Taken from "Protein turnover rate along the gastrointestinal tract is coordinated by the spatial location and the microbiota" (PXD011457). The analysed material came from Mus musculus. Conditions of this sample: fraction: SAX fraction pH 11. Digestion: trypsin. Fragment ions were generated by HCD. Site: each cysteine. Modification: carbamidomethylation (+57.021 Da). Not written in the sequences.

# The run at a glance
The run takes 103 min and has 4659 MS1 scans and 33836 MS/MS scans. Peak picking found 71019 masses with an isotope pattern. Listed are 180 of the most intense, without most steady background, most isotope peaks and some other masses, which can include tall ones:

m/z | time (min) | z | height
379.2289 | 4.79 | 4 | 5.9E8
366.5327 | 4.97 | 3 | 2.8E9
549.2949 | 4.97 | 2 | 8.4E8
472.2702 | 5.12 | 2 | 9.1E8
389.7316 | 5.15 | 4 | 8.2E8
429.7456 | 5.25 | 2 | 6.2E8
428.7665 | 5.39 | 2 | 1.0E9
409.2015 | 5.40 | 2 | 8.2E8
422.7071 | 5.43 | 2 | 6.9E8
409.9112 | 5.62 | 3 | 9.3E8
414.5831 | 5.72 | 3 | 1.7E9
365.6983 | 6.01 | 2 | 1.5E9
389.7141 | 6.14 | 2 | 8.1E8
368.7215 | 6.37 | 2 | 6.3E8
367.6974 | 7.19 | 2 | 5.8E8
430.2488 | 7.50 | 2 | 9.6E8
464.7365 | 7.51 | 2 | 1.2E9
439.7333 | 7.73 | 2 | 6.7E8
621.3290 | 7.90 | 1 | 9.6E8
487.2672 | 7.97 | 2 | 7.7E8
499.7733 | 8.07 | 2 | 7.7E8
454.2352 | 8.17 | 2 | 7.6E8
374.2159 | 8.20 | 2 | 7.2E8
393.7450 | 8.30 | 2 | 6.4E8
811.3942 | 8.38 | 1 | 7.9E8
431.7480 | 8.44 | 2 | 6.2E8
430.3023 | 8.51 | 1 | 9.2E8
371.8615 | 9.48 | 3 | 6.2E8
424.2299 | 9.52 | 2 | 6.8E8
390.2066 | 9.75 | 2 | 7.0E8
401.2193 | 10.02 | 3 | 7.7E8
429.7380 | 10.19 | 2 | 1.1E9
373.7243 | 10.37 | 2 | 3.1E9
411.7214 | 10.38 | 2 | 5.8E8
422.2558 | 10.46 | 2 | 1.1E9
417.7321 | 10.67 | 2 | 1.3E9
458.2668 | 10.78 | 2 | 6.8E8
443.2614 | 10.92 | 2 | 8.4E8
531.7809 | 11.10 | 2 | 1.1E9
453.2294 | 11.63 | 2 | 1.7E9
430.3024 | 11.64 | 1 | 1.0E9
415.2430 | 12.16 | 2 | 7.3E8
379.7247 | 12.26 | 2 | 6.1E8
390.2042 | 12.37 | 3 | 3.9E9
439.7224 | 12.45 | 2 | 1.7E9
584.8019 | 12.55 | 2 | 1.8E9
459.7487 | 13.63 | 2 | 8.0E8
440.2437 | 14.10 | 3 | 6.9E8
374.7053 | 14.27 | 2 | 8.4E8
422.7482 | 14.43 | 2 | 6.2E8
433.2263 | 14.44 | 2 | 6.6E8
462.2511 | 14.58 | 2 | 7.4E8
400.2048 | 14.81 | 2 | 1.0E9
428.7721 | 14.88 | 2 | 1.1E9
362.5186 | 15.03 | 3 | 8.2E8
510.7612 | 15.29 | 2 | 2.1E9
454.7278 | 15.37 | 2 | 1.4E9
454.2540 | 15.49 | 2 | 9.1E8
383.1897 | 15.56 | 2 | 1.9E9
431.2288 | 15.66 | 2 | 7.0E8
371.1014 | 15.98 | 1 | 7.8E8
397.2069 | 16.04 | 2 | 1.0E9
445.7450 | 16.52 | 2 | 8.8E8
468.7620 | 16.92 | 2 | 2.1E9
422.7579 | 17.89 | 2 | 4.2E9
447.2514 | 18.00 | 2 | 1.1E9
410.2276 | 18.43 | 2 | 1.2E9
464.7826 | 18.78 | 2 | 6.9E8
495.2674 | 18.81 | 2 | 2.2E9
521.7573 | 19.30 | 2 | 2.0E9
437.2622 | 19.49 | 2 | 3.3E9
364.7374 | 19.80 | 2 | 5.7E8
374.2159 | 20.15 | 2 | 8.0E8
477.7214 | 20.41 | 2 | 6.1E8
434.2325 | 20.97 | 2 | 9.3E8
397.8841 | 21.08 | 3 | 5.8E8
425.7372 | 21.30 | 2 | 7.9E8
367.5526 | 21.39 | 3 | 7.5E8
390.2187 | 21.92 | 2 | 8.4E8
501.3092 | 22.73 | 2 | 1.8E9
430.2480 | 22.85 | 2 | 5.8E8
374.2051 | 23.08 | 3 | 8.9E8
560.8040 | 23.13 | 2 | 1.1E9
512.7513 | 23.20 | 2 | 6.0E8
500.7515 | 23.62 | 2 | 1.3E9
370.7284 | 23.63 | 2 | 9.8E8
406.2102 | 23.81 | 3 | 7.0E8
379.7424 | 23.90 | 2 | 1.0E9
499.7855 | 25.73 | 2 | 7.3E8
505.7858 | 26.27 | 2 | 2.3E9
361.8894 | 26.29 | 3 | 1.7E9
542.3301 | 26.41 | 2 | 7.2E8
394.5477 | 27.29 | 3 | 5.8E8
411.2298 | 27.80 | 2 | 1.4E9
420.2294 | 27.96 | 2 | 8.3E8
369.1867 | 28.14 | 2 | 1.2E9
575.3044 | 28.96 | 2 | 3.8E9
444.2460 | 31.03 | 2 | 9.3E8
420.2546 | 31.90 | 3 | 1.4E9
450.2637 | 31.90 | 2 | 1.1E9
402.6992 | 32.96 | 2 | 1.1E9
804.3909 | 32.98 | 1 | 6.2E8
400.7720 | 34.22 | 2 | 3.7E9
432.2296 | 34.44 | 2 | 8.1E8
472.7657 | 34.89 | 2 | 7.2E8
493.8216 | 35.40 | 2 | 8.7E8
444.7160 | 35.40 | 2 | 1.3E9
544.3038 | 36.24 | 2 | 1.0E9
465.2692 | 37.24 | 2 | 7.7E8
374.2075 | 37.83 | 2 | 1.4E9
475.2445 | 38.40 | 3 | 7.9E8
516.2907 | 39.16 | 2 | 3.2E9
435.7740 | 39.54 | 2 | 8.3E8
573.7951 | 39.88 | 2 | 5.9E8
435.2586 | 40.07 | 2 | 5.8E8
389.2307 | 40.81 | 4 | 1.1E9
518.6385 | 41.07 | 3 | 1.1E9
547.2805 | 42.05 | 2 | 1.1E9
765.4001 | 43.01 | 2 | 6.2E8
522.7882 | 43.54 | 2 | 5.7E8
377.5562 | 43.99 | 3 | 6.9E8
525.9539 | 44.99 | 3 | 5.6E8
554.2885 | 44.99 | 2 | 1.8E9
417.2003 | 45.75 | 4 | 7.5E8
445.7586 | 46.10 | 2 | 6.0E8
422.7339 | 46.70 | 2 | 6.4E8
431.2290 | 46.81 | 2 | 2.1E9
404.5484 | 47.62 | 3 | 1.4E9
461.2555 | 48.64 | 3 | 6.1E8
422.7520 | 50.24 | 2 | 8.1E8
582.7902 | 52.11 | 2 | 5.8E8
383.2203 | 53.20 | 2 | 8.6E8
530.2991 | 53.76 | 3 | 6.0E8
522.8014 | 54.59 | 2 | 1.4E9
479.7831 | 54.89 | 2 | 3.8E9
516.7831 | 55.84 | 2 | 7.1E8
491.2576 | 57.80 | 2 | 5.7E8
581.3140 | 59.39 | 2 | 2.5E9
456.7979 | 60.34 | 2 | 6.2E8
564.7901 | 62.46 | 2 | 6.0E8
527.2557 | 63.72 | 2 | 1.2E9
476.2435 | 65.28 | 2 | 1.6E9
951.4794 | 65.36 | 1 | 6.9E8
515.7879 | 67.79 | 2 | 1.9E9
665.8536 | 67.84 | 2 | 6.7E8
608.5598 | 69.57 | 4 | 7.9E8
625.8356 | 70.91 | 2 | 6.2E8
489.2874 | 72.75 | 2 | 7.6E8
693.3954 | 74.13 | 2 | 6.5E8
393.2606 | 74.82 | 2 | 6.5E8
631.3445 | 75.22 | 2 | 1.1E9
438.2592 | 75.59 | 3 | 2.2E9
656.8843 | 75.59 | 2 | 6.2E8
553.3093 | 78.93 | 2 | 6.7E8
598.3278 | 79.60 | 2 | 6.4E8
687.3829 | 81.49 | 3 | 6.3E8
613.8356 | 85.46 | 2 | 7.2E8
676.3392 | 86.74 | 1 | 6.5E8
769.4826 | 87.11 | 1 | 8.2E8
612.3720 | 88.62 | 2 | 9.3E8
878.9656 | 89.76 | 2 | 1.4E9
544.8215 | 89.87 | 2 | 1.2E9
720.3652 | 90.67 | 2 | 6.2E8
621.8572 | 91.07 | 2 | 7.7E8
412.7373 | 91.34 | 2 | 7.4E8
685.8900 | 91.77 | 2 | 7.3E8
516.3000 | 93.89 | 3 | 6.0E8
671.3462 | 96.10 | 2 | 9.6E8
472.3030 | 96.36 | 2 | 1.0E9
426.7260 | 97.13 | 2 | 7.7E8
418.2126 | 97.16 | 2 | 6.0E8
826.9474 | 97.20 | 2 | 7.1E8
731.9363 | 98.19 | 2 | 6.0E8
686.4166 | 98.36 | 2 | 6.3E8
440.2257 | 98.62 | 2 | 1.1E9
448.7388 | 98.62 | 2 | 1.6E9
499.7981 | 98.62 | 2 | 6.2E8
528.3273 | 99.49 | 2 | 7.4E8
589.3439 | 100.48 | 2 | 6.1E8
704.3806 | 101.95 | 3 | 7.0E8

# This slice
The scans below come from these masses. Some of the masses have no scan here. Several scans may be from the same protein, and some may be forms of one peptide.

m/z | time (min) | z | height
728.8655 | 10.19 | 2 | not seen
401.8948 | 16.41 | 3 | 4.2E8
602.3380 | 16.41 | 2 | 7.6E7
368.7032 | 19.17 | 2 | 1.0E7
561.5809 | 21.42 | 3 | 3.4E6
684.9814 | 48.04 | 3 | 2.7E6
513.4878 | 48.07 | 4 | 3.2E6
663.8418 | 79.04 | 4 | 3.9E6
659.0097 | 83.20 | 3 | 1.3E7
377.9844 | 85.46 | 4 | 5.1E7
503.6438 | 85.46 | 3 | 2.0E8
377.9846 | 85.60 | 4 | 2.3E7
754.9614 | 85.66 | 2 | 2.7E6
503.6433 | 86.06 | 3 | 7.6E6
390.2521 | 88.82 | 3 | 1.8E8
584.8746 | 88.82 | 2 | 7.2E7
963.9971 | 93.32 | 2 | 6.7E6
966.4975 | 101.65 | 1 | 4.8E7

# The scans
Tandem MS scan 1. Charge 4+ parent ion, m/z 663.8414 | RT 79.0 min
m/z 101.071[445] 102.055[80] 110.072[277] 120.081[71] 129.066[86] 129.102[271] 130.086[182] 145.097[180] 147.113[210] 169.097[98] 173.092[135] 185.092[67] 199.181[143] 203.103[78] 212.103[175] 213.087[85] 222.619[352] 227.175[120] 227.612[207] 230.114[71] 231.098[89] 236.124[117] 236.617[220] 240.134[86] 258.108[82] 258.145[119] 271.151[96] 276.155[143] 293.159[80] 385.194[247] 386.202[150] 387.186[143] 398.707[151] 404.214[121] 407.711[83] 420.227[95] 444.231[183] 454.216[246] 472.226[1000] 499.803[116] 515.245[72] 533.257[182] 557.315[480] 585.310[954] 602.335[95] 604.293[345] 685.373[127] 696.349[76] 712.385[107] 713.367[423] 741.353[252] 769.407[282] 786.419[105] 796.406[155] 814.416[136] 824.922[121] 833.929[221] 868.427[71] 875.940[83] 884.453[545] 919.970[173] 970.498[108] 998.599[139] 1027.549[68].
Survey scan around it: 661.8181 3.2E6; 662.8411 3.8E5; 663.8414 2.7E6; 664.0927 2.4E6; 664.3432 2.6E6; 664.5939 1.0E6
Interpretation: RNNSLQTATENTQARILHAEQEK - secure
Source protein: FK506-binding protein 15 (Fkbp15, Q6P9Q6)
Peaks accounted for:
m/z 101.071[445](imm Q) 102.055[80](imm E) 110.072[277](imm H) 120.081[71](?) 129.066[86](?) 129.102[271](y1-H2O) 130.086[182](y1-NH3) 145.097[180](internal TA-CO) 147.113[210](y1) 169.097[98](?) 173.092[135](internal TA) 185.092[67](?) 199.181[143](internal IL-CO) 203.103[78](internal TE-CO) 212.103[175](internal QT-H2O) 213.087[85](internal TE-H2O) 222.619[352](?) 227.175[120](internal IL) 227.612[207](b4-H2O^2) 230.114[71](internal QT) 231.098[89](internal TE) 236.124[117](?) 236.617[220](b4^2) 240.134[86](?) 258.108[82](internal EQ) 258.145[119](y2-H2O) 271.151[96](b2) 276.155[143](y2) 293.159[80](b5^2) 385.194[247](b3) 386.202[150](y3-H2O) 387.186[143](y3-NH3) 398.707[151](b7-H2O^2) 404.214[121](y3) 407.711[83](b7^2) 420.227[95](?) 444.231[183](a4) 454.216[246](b4-H2O) 472.226[1000](b4) 499.803[116](?) 515.245[72](y4-H2O) 533.257[182](y4) 557.315[480](a5) 585.310[954](b5) 602.335[95](?) 604.293[345](y5) 685.373[127](a6) 696.349[76](?) 712.385[107](y12^2) 713.367[423](b6) 741.353[252](y6) 769.407[282](y13^2) 786.419[105](a7) 796.406[155](b7-H2O) 814.416[136](b7) 824.922[121](y14-H2O^2) 833.929[221](y14^2) 868.427[71](b8-NH3) 875.940[83](y15-NH3^2) 884.453[545](y15^2) 919.970[173](y16^2) 970.498[108](y17^2) 998.599[139](?) 1027.549[68](?).

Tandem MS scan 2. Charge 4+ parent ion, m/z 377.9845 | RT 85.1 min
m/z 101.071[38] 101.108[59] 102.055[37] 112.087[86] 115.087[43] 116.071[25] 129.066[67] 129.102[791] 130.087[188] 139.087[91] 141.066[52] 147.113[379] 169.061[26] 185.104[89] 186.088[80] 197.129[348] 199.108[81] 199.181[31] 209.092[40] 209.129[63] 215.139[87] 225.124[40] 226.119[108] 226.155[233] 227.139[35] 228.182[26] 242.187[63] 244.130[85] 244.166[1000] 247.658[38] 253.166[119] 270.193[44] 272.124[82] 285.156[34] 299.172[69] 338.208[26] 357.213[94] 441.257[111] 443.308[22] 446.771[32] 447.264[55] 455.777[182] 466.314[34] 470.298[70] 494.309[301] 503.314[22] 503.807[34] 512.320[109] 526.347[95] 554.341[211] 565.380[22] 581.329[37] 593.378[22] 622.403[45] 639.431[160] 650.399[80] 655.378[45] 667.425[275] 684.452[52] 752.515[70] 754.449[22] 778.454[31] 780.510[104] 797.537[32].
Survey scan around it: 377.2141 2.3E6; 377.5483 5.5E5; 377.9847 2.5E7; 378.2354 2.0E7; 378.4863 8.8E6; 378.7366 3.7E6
Interpretation: ELLRVGQLLKDPK - probable
Source protein: ATP synthase peripheral stalk subunit OSCP, mitochondrial (Atp5po, Q9DB20)
Peaks accounted for:
m/z 101.071[38](imm Q) 101.108[59](imm K) 102.055[37](a1) 112.087[86](imm R-NH3) 115.087[43](?) 116.071[25](?) 129.066[67](?) 129.102[791](y1-H2O) 130.087[188](y1-NH3) 139.087[91](?) 141.066[52](?) 147.113[379](y1) 169.061[26](?) 185.104[89](?) 186.088[80](?) 197.129[348](?) 199.108[81](?) 199.181[31](?) 209.092[40](?) 209.129[63](?) 215.139[87](a2) 225.124[40](b2-H2O) 226.119[108](?) 226.155[233](y2-H2O) 227.139[35](y2-NH3) 228.182[26](?) 242.187[63](?) 244.130[85](?) 244.166[1000](y2) 247.658[38](b4-H2O^2) 253.166[119](?) 270.193[44](?) 272.124[82](?) 285.156[34](internal VGQ) 299.172[69](internal GQL) 338.208[26](b3-H2O) 357.213[94](internal LKD) 441.257[111](y8-NH3^2) 443.308[22](?) 446.771[32](b8-NH3^2) 447.264[55](?) 455.777[182](?) 466.314[34](?) 470.298[70](internal LLKD) 494.309[301](b4-H2O) 503.314[22](b9-NH3^2) 503.807[34](?) 512.320[109](b4) 526.347[95](?) 554.341[211](?) 565.380[22](?) 581.329[37](?) 593.378[22](b5-H2O) 622.403[45](?) 639.431[160](?) 650.399[80](b6-H2O) 655.378[45](?) 667.425[275](?) 684.452[52](?) 752.515[70](?) 754.449[22](?) 778.454[31](b7-H2O) 780.510[104](?) 797.537[32](?).

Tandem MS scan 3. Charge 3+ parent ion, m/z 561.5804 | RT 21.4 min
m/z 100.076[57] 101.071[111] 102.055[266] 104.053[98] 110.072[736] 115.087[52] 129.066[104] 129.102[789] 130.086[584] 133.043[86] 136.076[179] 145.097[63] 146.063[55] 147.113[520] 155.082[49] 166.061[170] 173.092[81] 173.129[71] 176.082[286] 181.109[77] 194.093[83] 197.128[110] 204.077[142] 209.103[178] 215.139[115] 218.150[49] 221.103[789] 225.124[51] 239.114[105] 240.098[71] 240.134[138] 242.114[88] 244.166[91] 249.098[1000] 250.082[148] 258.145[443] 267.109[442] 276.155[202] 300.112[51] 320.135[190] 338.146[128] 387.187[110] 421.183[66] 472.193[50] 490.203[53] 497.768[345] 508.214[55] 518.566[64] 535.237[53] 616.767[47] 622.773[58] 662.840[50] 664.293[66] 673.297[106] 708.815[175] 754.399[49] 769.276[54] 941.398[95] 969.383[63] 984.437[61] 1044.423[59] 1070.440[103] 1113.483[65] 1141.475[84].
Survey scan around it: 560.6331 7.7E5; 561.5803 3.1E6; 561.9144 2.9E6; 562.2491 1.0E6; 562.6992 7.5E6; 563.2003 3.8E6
Interpretation: EHATSLCRCYEEK - secure
Source protein: COMM domain-containing protein 4 (Commd4, Q9CQ02)
Peaks accounted for:
m/z 100.076[57](?) 101.071[111](?) 102.055[266](a1) 104.053[98](?) 110.072[736](imm H) 115.087[52](?) 129.066[104](?) 129.102[789](y1-H2O) 130.086[584](y1-NH3) 133.043[86](imm C(cam)) 136.076[179](imm Y) 145.097[63](internal AT-CO) 146.063[55](?) 147.113[520](y1) 155.082[49](internal AT-H2O) 166.061[170](?) 173.092[81](internal AT) 173.129[71](?) 176.082[286](?) 181.109[77](internal HA-CO) 194.093[83](?) 197.128[110](?) 204.077[142](?) 209.103[178](internal HA) 215.139[115](?) 218.150[49](?) 221.103[789](?) 225.124[51](?) 239.114[105](a2) 240.098[71](?) 240.134[138](?) 242.114[88](?) 244.166[91](?) 249.098[1000](b2-H2O) 250.082[148](?) 258.145[443](y2-H2O) 267.109[442](b2) 276.155[202](y2) 300.112[51](?) 320.135[190](b3-H2O) 338.146[128](b3) 387.187[110](y3-H2O) 421.183[66](b4-H2O) 472.193[50](?) 490.203[53](?) 497.768[345](?) 508.214[55](b5-H2O) 518.566[64](y12^3) 535.237[53](?) 616.767[47](?) 622.773[58](y9^2) 662.840[50](?) 664.293[66](y10-H2O^2) 673.297[106](y10^2) 708.815[175](y11^2) 754.399[49](?) 769.276[54](?) 941.398[95](?) 969.383[63](?) 984.437[61](?) 1044.423[59](y7) 1070.440[103](?) 1113.483[65](?) 1141.475[84](?).

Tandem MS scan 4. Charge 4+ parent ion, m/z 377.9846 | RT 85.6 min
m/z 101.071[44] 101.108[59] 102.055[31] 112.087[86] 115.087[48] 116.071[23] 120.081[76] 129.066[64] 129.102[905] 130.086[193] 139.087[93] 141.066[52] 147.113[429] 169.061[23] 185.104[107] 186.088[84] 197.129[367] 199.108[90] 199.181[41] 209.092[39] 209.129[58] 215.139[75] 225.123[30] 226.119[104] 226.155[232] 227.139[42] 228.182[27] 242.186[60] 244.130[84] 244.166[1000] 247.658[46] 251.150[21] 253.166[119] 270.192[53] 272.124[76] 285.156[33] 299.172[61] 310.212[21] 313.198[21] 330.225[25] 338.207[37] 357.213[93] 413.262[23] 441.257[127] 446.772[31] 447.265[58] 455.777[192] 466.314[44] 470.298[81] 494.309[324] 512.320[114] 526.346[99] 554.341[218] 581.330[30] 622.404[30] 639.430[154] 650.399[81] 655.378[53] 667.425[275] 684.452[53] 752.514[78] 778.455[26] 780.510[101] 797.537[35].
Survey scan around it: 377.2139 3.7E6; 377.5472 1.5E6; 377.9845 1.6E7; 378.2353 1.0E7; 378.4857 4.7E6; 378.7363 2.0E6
Same precursor as scan 2. Shared peaks include scan 2's b4, y1 and y2.
Interpretation: ELLRVGQLLKDPK - probable
Source protein: ATP synthase peripheral stalk subunit OSCP, mitochondrial (Atp5po, Q9DB20)
Peaks accounted for:
m/z 101.071[44](imm Q) 101.108[59](imm K) 102.055[31](a1) 112.087[86](imm R-NH3) 115.087[48](?) 116.071[23](?) 120.081[76](?) 129.066[64](?) 129.102[905](y1-H2O) 130.086[193](y1-NH3) 139.087[93](?) 141.066[52](?) 147.113[429](y1) 169.061[23](?) 185.104[107](?) 186.088[84](?) 197.129[367](?) 199.108[90](?) 199.181[41](?) 209.092[39](?) 209.129[58](?) 215.139[75](a2) 225.123[30](b2-H2O) 226.119[104](?) 226.155[232](y2-H2O) 227.139[42](y2-NH3) 228.182[27](?) 242.186[60](?) 244.130[84](?) 244.166[1000](y2) 247.658[46](b4-H2O^2) 251.150[21](?) 253.166[119](?) 270.192[53](?) 272.124[76](?) 285.156[33](internal VGQ) 299.172[61](internal GQL) 310.212[21](?) 313.198[21](internal RVG) 330.225[25](?) 338.207[37](b3-H2O) 357.213[93](internal LKD) 413.262[23](?) 441.257[127](y8-NH3^2) 446.772[31](b8-NH3^2) 447.265[58](?) 455.777[192](?) 466.314[44](?) 470.298[81](internal LLKD) 494.309[324](b4-H2O) 512.320[114](b4) 526.346[99](?) 554.341[218](?) 581.330[30](?) 622.404[30](?) 639.430[154](?) 650.399[81](b6-H2O) 655.378[53](?) 667.425[275](?) 684.452[53](?) 752.514[78](?) 778.455[26](b7-H2O) 780.510[101](?) 797.537[35](?).

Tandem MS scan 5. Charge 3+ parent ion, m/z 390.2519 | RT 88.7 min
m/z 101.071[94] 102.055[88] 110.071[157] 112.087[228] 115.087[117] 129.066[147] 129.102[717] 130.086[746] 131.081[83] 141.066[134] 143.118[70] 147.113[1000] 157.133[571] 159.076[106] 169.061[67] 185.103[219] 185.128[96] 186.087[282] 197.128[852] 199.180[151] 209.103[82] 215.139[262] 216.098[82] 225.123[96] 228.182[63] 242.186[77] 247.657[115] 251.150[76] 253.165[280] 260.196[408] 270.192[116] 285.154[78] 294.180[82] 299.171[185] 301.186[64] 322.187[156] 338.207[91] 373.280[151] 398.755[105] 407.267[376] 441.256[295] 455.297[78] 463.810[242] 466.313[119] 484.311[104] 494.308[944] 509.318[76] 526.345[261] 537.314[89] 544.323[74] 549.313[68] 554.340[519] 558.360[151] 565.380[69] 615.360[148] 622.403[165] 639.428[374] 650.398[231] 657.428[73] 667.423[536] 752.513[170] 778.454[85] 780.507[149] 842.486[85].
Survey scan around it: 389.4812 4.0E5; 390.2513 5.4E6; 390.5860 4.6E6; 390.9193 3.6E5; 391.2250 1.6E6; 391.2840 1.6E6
Interpretation: ELLRVGQLLK - secure
Source protein: ATP synthase peripheral stalk subunit OSCP, mitochondrial (Atp5po, Q9DB20)
Peaks accounted for:
m/z 101.071[94](imm Q) 102.055[88](a1) 110.071[157](?) 112.087[228](imm R-NH3) 115.087[117](?) 129.066[147](?) 129.102[717](y1-H2O) 130.086[746](y1-NH3) 131.081[83](?) 141.066[134](?) 143.118[70](?) 147.113[1000](y1) 157.133[571](?) 159.076[106](?) 169.061[67](?) 185.103[219](?) 185.128[96](?) 186.087[282](?) 197.128[852](?) 199.180[151](?) 209.103[82](?) 215.139[262](a2) 216.098[82](?) 225.123[96](b2-H2O) 228.182[63](?) 242.186[77](y2-H2O) 247.657[115](b4-H2O^2) 251.150[76](?) 253.165[280](?) 260.196[408](y2) 270.192[116](?) 285.154[78](internal VGQ) 294.180[82](?) 299.171[185](internal GQL) 301.186[64](?) 322.187[156](?) 338.207[91](b3-H2O) 373.280[151](y3) 398.755[105](y7-NH3^2) 407.267[376](y7^2) 441.256[295](internal RVGQ) 455.297[78](y8-NH3^2) 463.810[242](y8^2) 466.313[119](?) 484.311[104](y4-NH3) 494.308[944](b4-H2O) 509.318[76](?) 526.345[261](?) 537.314[89](?) 544.323[74](?) 549.313[68](?) 554.340[519](?) 558.360[151](y5) 565.380[69](?) 615.360[148](?) 622.403[165](?) 639.428[374](?) 650.398[231](b6-H2O) 657.428[73](y6) 667.423[536](?) 752.513[170](?) 778.454[85](b7-H2O) 780.507[149](?) 842.486[85](?).

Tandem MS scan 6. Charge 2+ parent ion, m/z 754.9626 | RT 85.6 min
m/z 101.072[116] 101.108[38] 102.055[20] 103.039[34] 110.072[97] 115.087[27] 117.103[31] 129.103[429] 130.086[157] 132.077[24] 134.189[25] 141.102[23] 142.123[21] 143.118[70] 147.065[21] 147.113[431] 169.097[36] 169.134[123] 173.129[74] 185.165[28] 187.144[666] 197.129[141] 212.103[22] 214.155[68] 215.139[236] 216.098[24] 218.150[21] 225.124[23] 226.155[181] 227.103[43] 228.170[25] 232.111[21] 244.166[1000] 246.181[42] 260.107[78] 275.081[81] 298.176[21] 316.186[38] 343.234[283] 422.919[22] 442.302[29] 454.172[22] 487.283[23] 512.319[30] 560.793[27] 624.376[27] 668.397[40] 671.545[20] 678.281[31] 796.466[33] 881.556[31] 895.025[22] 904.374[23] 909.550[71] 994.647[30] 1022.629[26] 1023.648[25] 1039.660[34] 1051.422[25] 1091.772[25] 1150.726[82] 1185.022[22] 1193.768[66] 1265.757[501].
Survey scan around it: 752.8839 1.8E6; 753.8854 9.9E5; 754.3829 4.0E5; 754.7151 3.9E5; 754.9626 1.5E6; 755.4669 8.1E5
Same neutral mass as scan 4, at another charge and at about the same time. Recurring here: that scan's b4, y1 and y2.
Interpretation: ELLRVGQLLKDPK - secure
Source protein: ATP synthase peripheral stalk subunit OSCP, mitochondrial (Atp5po, Q9DB20)
Peaks accounted for:
m/z 101.072[116](imm Q) 101.108[38](imm K) 102.055[20](a1) 103.039[34](?) 110.072[97](?) 115.087[27](?) 117.103[31](?) 129.103[429](y1-H2O) 130.086[157](y1-NH3) 132.077[24](?) 134.189[25](?) 141.102[23](?) 142.123[21](?) 143.118[70](?) 147.065[21](?) 147.113[431](y1) 169.097[36](?) 169.134[123](?) 173.129[74](?) 185.165[28](?) 187.144[666](?) 197.129[141](?) 212.103[22](?) 214.155[68](?) 215.139[236](a2) 216.098[24](?) 218.150[21](?) 225.124[23](b2-H2O) 226.155[181](y2-H2O) 227.103[43](?) 228.170[25](?) 232.111[21](?) 244.166[1000](y2) 246.181[42](?) 260.107[78](?) 275.081[81](?) 298.176[21](?) 316.186[38](?) 343.234[283](?) 422.919[22](?) 442.302[29](?) 454.172[22](?) 487.283[23](y4) 512.319[30](b4) 560.793[27](?) 624.376[27](b11-H2O^2) 668.397[40](?) 671.545[20](?) 678.281[31](?) 796.466[33](b7) 881.556[31](a8) 895.025[22](?) 904.374[23](?) 909.550[71](b8) 994.647[30](?) 1022.629[26](b9) 1023.648[25](?) 1039.660[34](?) 1051.422[25](?) 1091.772[25](?) 1150.726[82](b10) 1185.022[22](?) 1193.768[66](?) 1265.757[501](b11).

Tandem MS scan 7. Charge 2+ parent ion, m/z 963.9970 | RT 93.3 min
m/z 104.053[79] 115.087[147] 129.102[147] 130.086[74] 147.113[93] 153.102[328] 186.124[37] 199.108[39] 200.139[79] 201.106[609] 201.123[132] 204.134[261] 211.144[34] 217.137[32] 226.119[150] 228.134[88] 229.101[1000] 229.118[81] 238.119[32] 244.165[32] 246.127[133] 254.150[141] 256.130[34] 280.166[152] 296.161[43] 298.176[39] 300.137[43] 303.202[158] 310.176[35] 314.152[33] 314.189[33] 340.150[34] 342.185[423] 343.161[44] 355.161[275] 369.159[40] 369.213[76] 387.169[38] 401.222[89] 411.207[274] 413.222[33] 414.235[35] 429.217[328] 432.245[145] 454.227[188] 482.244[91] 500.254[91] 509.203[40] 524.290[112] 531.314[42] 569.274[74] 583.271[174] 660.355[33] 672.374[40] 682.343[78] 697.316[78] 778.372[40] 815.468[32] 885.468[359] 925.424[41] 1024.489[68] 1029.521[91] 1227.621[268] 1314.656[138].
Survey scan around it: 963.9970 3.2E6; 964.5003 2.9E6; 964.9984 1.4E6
Interpretation: ASLPMLSPTGSPQEVEVGK - secure
Source protein: C-type lectin domain family 2 member D (Clec2d, Q91V08)
Peaks accounted for:
m/z 104.053[79](imm M) 115.087[147](?) 129.102[147](y1-H2O) 130.086[74](y1-NH3) 147.113[93](y1) 153.102[328](?) 186.124[37](y2-H2O) 199.108[39](?) 200.139[79](?) 201.106[609](?) 201.123[132](?) 204.134[261](y2) 211.144[34](?) 217.137[32](?) 226.119[150](?) 228.134[88](?) 229.101[1000](?) 229.118[81](?) 238.119[32](internal PTG-H2O) 244.165[32](a3) 246.127[133](?) 254.150[141](b3-H2O) 256.130[34](internal PTG) 280.166[152](internal SLP-H2O) 296.161[43](?) 298.176[39](internal SLP) 300.137[43](?) 303.202[158](y3) 310.176[35](?) 314.152[33](?) 314.189[33](?) 340.150[34](?) 342.185[423](internal LPM) 343.161[44](internal SPTG) 355.161[275](internal PQE) 369.159[40](?) 369.213[76](b4) 387.169[38](?) 401.222[89](?) 411.207[274](?) 413.222[33](?) 414.235[35](y4-H2O) 429.217[328](internal SLPM) 432.245[145](y4) 454.227[188](internal PQEV) 482.244[91](b5-H2O) 500.254[91](b5) 509.203[40](?) 524.290[112](?) 531.314[42](y5) 569.274[74](?) 583.271[174](internal PQEVE) 660.355[33](y6) 672.374[40](?) 682.343[78](internal PQEVEV) 697.316[78](?) 778.372[40](?) 815.468[32](?) 885.468[359](y8) 925.424[41](?) 1024.489[68](?) 1029.521[91](y10) 1227.621[268](y12) 1314.656[138](y13).

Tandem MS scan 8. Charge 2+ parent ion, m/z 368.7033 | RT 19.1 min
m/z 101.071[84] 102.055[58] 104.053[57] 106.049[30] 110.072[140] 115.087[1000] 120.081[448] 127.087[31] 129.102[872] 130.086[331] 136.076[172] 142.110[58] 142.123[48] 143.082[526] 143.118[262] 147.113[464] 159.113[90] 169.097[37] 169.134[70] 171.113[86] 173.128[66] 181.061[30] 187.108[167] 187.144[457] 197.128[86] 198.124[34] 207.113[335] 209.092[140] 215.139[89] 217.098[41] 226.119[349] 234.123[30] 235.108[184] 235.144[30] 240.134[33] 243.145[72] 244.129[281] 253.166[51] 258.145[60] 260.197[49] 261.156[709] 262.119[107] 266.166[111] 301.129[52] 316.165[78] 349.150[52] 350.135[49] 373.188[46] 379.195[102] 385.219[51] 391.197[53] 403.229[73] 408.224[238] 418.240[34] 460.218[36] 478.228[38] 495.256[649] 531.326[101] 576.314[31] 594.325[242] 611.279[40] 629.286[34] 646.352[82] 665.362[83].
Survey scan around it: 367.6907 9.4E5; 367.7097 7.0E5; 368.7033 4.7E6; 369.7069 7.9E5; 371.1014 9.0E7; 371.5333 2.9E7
Interpretation: AAVSFNK - secure
Source protein: FK506-binding protein 15 (Fkbp15, Q6P9Q6)
Peaks accounted for:
m/z 101.071[84](?) 102.055[58](?) 104.053[57](?) 106.049[30](?) 110.072[140](?) 115.087[1000](a2) 120.081[448](imm F) 127.087[31](?) 129.102[872](y1-H2O) 130.086[331](y1-NH3) 136.076[172](?) 142.110[58](?) 142.123[48](?) 143.082[526](b2) 143.118[262](internal AV-CO) 147.113[464](y1) 159.113[90](internal VS-CO) 169.097[37](internal VS-H2O) 169.134[70](?) 171.113[86](internal AV) 173.128[66](?) 181.061[30](?) 187.108[167](internal VS) 187.144[457](?) 197.128[86](?) 198.124[34](?) 207.113[335](internal SF-CO) 209.092[140](?) 215.139[89](?) 217.098[41](internal SF-H2O) 226.119[349](?) 234.123[30](internal FN-CO) 235.108[184](internal SF) 235.144[30](?) 240.134[33](internal AVS-H2O) 243.145[72](y2-H2O) 244.129[281](y2-NH3) 253.166[51](?) 258.145[60](internal AVS) 260.197[49](?) 261.156[709](y2) 262.119[107](internal FN) 266.166[111](?) 301.129[52](?) 316.165[78](?) 349.150[52](internal SFN) 350.135[49](?) 373.188[46](?) 379.195[102](?) 385.219[51](?) 391.197[53](y3-NH3) 403.229[73](?) 408.224[238](y3) 418.240[34](?) 460.218[36](?) 478.228[38](y4-NH3) 495.256[649](y4) 531.326[101](?) 576.314[31](y5-H2O) 594.325[242](y5) 611.279[40](?) 629.286[34](?) 646.352[82](?) 665.362[83](y6).

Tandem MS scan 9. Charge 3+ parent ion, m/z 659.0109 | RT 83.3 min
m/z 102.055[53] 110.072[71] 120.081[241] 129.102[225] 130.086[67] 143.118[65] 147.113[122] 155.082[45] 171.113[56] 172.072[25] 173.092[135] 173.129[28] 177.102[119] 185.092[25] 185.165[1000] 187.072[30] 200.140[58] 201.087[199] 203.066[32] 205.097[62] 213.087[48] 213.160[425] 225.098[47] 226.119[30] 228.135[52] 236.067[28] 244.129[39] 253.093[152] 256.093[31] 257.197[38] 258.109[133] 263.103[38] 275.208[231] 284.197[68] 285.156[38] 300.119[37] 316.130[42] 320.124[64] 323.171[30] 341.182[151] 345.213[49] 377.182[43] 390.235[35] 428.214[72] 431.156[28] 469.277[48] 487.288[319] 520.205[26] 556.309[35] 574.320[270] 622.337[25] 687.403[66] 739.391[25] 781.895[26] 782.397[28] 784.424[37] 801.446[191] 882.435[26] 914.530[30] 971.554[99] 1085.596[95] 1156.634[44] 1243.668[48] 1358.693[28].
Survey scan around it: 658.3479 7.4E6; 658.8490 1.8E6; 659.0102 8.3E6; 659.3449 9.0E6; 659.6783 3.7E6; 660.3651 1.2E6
Interpretation: LVAEGFDSANGINISPDKK - secure
Source protein: Serum paraoxonase/arylesterase 2 (Pon2, Q62086)
Peaks accounted for:
m/z 102.055[53](imm E) 110.072[71](?) 120.081[241](imm F) 129.102[225](y1-H2O) 130.086[67](y1-NH3) 143.118[65](internal VA-CO) 147.113[122](y1) 155.082[45](?) 171.113[56](internal VA) 172.072[25](internal NG) 173.092[135](internal AE-CO) 173.129[28](?) 177.102[119](internal GF-CO) 185.092[25](internal SP) 185.165[1000](a2) 187.072[30](internal EG) 200.140[58](internal IN-CO) 201.087[199](internal AE) 203.066[32](internal DS) 205.097[62](internal GF) 213.087[48](internal PD) 213.160[425](b2) 225.098[47](?) 226.119[30](?) 228.135[52](internal IN) 236.067[28](?) 244.129[39](internal DK) 253.093[152](?) 256.093[31](?) 257.197[38](y2-H2O) 258.109[133](internal AEG) 263.103[38](internal FD) 275.208[231](y2) 284.197[68](b3) 285.156[38](internal NGI) 300.119[37](internal SPD) 316.130[42](?) 320.124[64](internal GFD) 323.171[30](?) 341.182[151](internal PDK) 345.213[49](?) 377.182[43](?) 390.235[35](y3) 428.214[72](internal SPDK) 431.156[28](?) 469.277[48](y4-H2O) 487.288[319](y4) 520.205[26](?) 556.309[35](y5-H2O) 574.320[270](y5) 622.337[25](y12^2) 687.403[66](y6) 739.391[25](?) 781.895[26](y15^2) 782.397[28](y15^2 iso1) 784.424[37](y7-NH3) 801.446[191](y7) 882.435[26](?) 914.530[30](y8) 971.554[99](y9) 1085.596[95](y10) 1156.634[44](y11) 1243.668[48](y12) 1358.693[28](y13).

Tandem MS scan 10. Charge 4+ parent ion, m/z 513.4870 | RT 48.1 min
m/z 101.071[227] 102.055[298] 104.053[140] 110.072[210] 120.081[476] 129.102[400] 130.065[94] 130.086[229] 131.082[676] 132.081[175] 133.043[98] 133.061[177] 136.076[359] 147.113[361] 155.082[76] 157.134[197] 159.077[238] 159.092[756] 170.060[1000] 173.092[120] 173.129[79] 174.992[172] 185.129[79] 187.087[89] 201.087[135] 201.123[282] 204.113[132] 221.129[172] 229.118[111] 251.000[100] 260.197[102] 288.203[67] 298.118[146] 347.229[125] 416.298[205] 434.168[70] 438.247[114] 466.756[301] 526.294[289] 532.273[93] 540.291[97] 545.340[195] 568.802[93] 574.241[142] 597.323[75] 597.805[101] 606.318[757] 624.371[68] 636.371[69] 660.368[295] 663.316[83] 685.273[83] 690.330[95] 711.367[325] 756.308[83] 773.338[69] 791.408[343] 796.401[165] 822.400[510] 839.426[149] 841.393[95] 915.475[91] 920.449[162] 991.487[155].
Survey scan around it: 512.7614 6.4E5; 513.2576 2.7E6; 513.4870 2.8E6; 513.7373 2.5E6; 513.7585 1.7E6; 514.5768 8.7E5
Interpretation: SAQERCQAEAEMDEIRK - secure
Source protein: FK506-binding protein 15 (Fkbp15, Q6P9Q6)
Peaks accounted for:
m/z 101.071[227](imm Q) 102.055[298](imm E) 104.053[140](imm M) 110.072[210](?) 120.081[476](?) 129.102[400](y1-H2O) 130.065[94](?) 130.086[229](y1-NH3) 131.082[676](a2) 132.081[175](?) 133.043[98](imm C(cam)) 133.061[177](?) 136.076[359](?) 147.113[361](y1) 155.082[76](?) 157.134[197](?) 159.077[238](b2) 159.092[756](?) 170.060[1000](?) 173.092[120](?) 173.129[79](?) 174.992[172](?) 185.129[79](?) 187.087[89](?) 201.087[135](?) 201.123[282](?) 204.113[132](?) 221.129[172](?) 229.118[111](?) 251.000[100](?) 260.197[102](?) 288.203[67](?) 298.118[146](?) 347.229[125](?) 416.298[205](y3) 434.168[70](?) 438.247[114](?) 466.756[301](?) 526.294[289](?) 532.273[93](?) 540.291[97](?) 545.340[195](y4) 568.802[93](?) 574.241[142](internal QERC) 597.323[75](?) 597.805[101](?) 606.318[757](?) 624.371[68](?) 636.371[69](?) 660.368[295](y5) 663.316[83](?) 685.273[83](?) 690.330[95](?) 711.367[325](?) 756.308[83](?) 773.338[69](?) 791.408[343](y6) 796.401[165](?) 822.400[510](?) 839.426[149](?) 841.393[95](?) 915.475[91](?) 920.449[162](y7) 991.487[155](y8).

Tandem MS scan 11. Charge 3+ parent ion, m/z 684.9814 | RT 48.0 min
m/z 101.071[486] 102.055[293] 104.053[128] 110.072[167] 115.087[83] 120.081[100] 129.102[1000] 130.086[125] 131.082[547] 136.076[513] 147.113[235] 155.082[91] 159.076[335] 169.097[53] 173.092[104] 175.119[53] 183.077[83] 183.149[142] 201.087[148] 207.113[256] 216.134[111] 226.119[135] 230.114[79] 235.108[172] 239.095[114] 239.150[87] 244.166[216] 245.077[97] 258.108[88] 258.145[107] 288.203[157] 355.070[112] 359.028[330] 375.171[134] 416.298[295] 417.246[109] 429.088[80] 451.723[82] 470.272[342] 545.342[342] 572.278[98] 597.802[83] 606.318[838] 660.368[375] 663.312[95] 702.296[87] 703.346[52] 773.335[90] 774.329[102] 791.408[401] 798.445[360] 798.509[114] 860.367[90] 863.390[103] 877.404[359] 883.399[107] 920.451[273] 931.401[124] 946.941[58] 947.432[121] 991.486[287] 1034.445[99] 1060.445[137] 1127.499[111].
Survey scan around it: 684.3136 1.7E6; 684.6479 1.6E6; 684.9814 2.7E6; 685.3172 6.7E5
Interpretation: SAQERCQAEAEMDEIRK at M+2 - secure
Source protein: FK506-binding protein 15 (Fkbp15, Q6P9Q6)
Peaks accounted for:
m/z 101.071[486](imm Q) 102.055[293](imm E) 104.053[128](imm M) 110.072[167](?) 115.087[83](?) 120.081[100](?) 129.102[1000](y1-H2O) 130.086[125](y1-NH3) 131.082[547](a2) 136.076[513](?) 147.113[235](y1) 155.082[91](?) 159.076[335](b2) 169.097[53](?) 173.092[104](?) 175.119[53](?) 183.077[83](?) 183.149[142](?) 201.087[148](?) 207.113[256](?) 216.134[111](?) 226.119[135](?) 230.114[79](?) 235.108[172](?) 239.095[114](?) 239.150[87](?) 244.166[216](?) 245.077[97](?) 258.108[88](?) 258.145[107](?) 288.203[157](?) 355.070[112](?) 359.028[330](?) 375.171[134](?) 416.298[295](y3) 417.246[109](?) 429.088[80](?) 451.723[82](y7-H2O^2) 470.272[342](?) 545.342[342](y4) 572.278[98](b5) 597.802[83](?) 606.318[838](?) 660.368[375](y5) 663.312[95](?) 702.296[87](?) 703.346[52](?) 773.335[90](?) 774.329[102](?) 791.408[401](y6) 798.445[360](?) 798.509[114](?) 860.367[90](b7) 863.390[103](?) 877.404[359](?) 883.399[107](?) 920.451[273](y7) 931.401[124](b8) 946.941[58](y15^2) 947.432[121](?) 991.486[287](y8) 1034.445[99](?) 1060.445[137](b9) 1127.499[111](?).

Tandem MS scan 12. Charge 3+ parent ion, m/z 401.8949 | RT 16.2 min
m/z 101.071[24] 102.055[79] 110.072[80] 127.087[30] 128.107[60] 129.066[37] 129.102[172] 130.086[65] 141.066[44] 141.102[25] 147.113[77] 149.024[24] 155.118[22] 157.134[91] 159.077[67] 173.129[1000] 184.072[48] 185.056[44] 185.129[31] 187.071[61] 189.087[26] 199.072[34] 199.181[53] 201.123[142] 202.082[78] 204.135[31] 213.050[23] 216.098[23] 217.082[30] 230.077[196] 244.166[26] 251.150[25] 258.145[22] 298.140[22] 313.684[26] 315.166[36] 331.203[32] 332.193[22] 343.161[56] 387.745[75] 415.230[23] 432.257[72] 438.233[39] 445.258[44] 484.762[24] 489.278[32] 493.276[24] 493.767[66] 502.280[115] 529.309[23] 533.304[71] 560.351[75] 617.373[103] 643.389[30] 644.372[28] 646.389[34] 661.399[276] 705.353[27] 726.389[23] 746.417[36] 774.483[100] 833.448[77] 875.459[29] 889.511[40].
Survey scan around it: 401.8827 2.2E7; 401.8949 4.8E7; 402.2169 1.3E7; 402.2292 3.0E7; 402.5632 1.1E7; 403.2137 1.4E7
Interpretation: SLNDITKREK - secure
Source protein: ATP synthase peripheral stalk subunit OSCP, mitochondrial (Atp5po, Q9DB20)
Peaks accounted for:
m/z 101.071[24](?) 102.055[79](imm E) 110.072[80](?) 127.087[30](?) 128.107[60](?) 129.066[37](?) 129.102[172](y1-H2O) 130.086[65](y1-NH3) 141.066[44](?) 141.102[25](?) 147.113[77](y1) 149.024[24](?) 155.118[22](?) 157.134[91](?) 159.077[67](?) 173.129[1000](a2) 184.072[48](?) 185.056[44](?) 185.129[31](?) 187.071[61](?) 189.087[26](?) 199.072[34](?) 199.181[53](?) 201.123[142](b2) 202.082[78](internal ND-CO) 204.135[31](?) 213.050[23](?) 216.098[23](?) 217.082[30](?) 230.077[196](internal ND) 244.166[26](?) 251.150[25](?) 258.145[22](y2-H2O) 298.140[22](b3-NH3) 313.684[26](?) 315.166[36](b3) 331.203[32](y5^2) 332.193[22](?) 343.161[56](internal LND) 387.745[75](y6^2) 415.230[23](y3-NH3) 432.257[72](y3) 438.233[39](?) 445.258[44](y7^2) 484.762[24](?) 489.278[32](?) 493.276[24](y8-H2O^2) 493.767[66](y8-NH3^2) 502.280[115](y8^2) 529.309[23](?) 533.304[71](?) 560.351[75](y4) 617.373[103](?) 643.389[30](y5-H2O) 644.372[28](y5-NH3) 646.389[34](?) 661.399[276](y5) 705.353[27](?) 726.389[23](?) 746.417[36](?) 774.483[100](y6) 833.448[77](?) 875.459[29](?) 889.511[40](y7).

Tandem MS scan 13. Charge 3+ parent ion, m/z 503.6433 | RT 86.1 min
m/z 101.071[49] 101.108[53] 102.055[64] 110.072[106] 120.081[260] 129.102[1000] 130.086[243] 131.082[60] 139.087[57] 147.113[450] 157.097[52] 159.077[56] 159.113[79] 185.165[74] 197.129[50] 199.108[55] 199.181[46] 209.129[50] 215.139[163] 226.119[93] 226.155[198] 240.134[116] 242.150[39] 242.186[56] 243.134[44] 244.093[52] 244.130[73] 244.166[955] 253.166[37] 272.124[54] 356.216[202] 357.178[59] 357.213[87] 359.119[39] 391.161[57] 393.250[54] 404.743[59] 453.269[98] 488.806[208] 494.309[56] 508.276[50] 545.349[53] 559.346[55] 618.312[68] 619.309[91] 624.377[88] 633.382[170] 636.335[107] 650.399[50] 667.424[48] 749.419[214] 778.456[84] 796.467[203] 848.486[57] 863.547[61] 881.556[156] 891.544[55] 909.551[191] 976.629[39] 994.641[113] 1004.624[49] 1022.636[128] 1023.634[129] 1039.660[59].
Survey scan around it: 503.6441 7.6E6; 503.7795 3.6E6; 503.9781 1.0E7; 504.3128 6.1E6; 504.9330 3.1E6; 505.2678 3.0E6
Same neutral mass as scan 6, in a different charge state and at about the same time. The peaks in common include that scan's b7, b8, b9, y1 and y2.
Interpretation: ELLRVGQLLKDPK - secure
Source protein: ATP synthase peripheral stalk subunit OSCP, mitochondrial (Atp5po, Q9DB20)
Peaks accounted for:
m/z 101.071[49](imm Q) 101.108[53](imm K) 102.055[64](a1) 110.072[106](?) 120.081[260](?) 129.102[1000](y1-H2O) 130.086[243](y1-NH3) 131.082[60](?) 139.087[57](?) 147.113[450](y1) 157.097[52](internal VG) 159.077[56](?) 159.113[79](?) 185.165[74](?) 197.129[50](?) 199.108[55](?) 199.181[46](?) 209.129[50](?) 215.139[163](a2) 226.119[93](?) 226.155[198](y2-H2O) 240.134[116](?) 242.150[39](internal QL) 242.186[56](internal LK) 243.134[44](b2) 244.093[52](?) 244.130[73](internal KD) 244.166[955](y2) 253.166[37](?) 272.124[54](?) 356.216[202](b3) 357.178[59](?) 357.213[87](internal LKD) 359.119[39](?) 391.161[57](?) 393.250[54](?) 404.743[59](?) 453.269[98](?) 488.806[208](?) 494.309[56](b4-H2O) 508.276[50](?) 545.349[53](?) 559.346[55](?) 618.312[68](?) 619.309[91](?) 624.377[88](b11-H2O^2) 633.382[170](b11^2) 636.335[107](?) 650.399[50](b6-H2O) 667.424[48](?) 749.419[214](?) 778.456[84](b7-H2O) 796.467[203](b7) 848.486[57](?) 863.547[61](?) 881.556[156](a8) 891.544[55](b8-H2O) 909.551[191](b8) 976.629[39](?) 994.641[113](a9) 1004.624[49](b9-H2O) 1022.636[128](b9) 1023.634[129](b9 iso1) 1039.660[59](?).

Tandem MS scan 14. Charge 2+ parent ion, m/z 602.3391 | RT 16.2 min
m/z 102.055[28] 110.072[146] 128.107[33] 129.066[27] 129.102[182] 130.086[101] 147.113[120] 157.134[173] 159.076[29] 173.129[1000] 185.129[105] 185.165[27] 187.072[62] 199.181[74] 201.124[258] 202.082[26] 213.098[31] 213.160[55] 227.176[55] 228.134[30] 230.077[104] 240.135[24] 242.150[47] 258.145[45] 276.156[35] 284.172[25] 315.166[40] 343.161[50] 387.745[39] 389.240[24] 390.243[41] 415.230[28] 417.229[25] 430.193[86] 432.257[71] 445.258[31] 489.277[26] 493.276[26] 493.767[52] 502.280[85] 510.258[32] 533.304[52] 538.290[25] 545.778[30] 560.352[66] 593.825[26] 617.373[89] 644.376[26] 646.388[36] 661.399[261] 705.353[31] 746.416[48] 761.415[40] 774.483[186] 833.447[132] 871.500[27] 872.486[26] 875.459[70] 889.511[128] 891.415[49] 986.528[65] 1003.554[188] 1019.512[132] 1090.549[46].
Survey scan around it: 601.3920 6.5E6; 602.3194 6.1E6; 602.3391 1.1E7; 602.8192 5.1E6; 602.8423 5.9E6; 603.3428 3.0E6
The same neutral mass as scan 12, at another charge and at about the same time. Recurring here: scan 12's y3, y4, y5, y6, y6^2, y7, y7^2 and y8^2.
Interpretation: SLNDITKREK - secure
Source protein: ATP synthase peripheral stalk subunit OSCP, mitochondrial (Atp5po, Q9DB20)
Peaks accounted for:
m/z 102.055[28](imm E) 110.072[146](?) 128.107[33](?) 129.066[27](?) 129.102[182](y1-H2O) 130.086[101](y1-NH3) 147.113[120](y1) 157.134[173](?) 159.076[29](?) 173.129[1000](a2) 185.129[105](?) 185.165[27](?) 187.072[62](?) 199.181[74](?) 201.124[258](b2) 202.082[26](internal ND-CO) 213.098[31](?) 213.160[55](?) 227.176[55](?) 228.134[30](internal LN) 230.077[104](internal ND) 240.135[24](?) 242.150[47](?) 258.145[45](y2-H2O) 276.156[35](y2) 284.172[25](?) 315.166[40](b3) 343.161[50](internal LND) 387.745[39](y6^2) 389.240[24](?) 390.243[41](?) 415.230[28](y3-NH3) 417.229[25](?) 430.193[86](b4) 432.257[71](y3) 445.258[31](y7^2) 489.277[26](?) 493.276[26](y8-H2O^2) 493.767[52](y8-NH3^2) 502.280[85](y8^2) 510.258[32](?) 533.304[52](?) 538.290[25](?) 545.778[30](?) 560.352[66](y4) 593.825[26](prec-NH3^2) 617.373[89](?) 644.376[26](y5-NH3) 646.388[36](?) 661.399[261](y5) 705.353[31](?) 746.416[48](?) 761.415[40](?) 774.483[186](y6) 833.447[132](?) 871.500[27](y7-H2O) 872.486[26](y7-NH3) 875.459[70](?) 889.511[128](y7) 891.415[49](?) 986.528[65](y8-NH3) 1003.554[188](y8) 1019.512[132](?) 1090.549[46](?).
Looks chimeric with: LAGESESNLRK, charge 2, m/z 602.32; its peaks: 185.13 b2, 242.15 b3, 617.37 y5, 746.42 y6, 833.45 y7, 1019.51 y9, 1090.55 y10

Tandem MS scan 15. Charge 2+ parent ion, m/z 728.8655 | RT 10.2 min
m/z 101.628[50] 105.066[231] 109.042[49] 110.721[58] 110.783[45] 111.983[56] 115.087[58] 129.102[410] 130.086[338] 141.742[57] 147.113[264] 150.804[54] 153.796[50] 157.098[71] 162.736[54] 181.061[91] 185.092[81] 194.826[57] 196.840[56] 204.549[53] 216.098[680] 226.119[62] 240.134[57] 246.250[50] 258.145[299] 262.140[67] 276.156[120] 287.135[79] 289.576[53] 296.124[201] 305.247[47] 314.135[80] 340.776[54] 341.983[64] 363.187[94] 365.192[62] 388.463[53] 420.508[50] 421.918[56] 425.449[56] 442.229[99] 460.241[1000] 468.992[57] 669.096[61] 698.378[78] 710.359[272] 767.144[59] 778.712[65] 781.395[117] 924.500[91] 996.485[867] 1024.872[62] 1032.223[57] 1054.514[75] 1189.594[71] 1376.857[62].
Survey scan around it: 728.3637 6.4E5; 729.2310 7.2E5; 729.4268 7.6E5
Interpretation: SQAPAGRAAADPSEK at M+1 - probable
Source protein: FK506-binding protein 15 (Fkbp15, Q6P9Q6)
Peaks accounted for:
m/z 101.628[50](?) 105.066[231](?) 109.042[49](?) 110.721[58](?) 110.783[45](?) 111.983[56](?) 115.087[58](?) 129.102[410](y1-H2O) 130.086[338](y1-NH3) 141.742[57](?) 147.113[264](y1) 150.804[54](?) 153.796[50](?) 157.098[71](internal PS-CO) 162.736[54](?) 181.061[91](?) 185.092[81](internal PS) 194.826[57](?) 196.840[56](?) 204.549[53](?) 216.098[680](b2) 226.119[62](internal PAG) 240.134[57](internal APA) 246.250[50](?) 258.145[299](y2-H2O) 262.140[67](?) 276.156[120](y2) 287.135[79](b3) 289.576[53](?) 296.124[201](internal PSE-H2O) 305.247[47](?) 314.135[80](internal PSE) 340.776[54](?) 341.983[64](?) 363.187[94](y3) 365.192[62](?) 388.463[53](?) 420.508[50](?) 421.918[56](?) 425.449[56](?) 442.229[99](y4-H2O) 460.241[1000](y4) 468.992[57](?) 669.096[61](?) 698.378[78](?) 710.359[272](?) 767.144[59](?) 778.712[65](?) 781.395[117](?) 924.500[91](?) 996.485[867](b11) 1024.872[62](?) 1032.223[57](?) 1054.514[75](?) 1189.594[71](?) 1376.857[62](?).

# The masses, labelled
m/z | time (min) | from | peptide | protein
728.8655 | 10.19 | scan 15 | SQAPAGRAAADPSEK at M+1 | Fkbp15
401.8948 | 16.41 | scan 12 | SLNDITKREK | Atp5po
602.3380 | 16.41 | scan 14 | SLNDITKREK | Atp5po
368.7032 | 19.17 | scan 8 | AAVSFNK | Fkbp15
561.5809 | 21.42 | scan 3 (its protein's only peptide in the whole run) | EHATSLCRCYEEK | Commd4 (rests on one peptide)
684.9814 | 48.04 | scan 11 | SAQERCQAEAEMDEIRK at M+2 | Fkbp15
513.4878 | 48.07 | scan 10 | SAQERCQAEAEMDEIRK | Fkbp15
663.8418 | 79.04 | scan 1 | RNNSLQTATENTQARILHAEQEK | Fkbp15
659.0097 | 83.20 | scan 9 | LVAEGFDSANGINISPDKK | Pon2
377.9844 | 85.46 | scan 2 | ELLRVGQLLKDPK | Atp5po
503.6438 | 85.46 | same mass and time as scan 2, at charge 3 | ELLRVGQLLKDPK | Atp5po
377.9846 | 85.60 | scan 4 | ELLRVGQLLKDPK | Atp5po
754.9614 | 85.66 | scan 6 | ELLRVGQLLKDPK | Atp5po
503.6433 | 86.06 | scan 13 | ELLRVGQLLKDPK | Atp5po
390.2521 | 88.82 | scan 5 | ELLRVGQLLK | Atp5po
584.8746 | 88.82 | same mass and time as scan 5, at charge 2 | ELLRVGQLLK | Atp5po
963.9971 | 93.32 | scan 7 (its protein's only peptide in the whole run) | ASLPMLSPTGSPQEVEVGK | Clec2d (rests on one peptide)
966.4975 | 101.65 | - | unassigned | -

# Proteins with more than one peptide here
- Scans 1, 8, 10, 11 and 15: 4 peptides of FK506-binding protein 15 (Fkbp15, Q6P9Q6). These scans cover residues 158-164, 614-636, 748-764 and 868-882 of its 1216 residues.
- Scans 2, 4, 5, 6, 12, 13 and 14: 3 peptides of ATP synthase peripheral stalk subunit OSCP, mitochondrial (Atp5po, Q9DB20). These scans cover residues 61-73 and 91-100 of its 213 residues.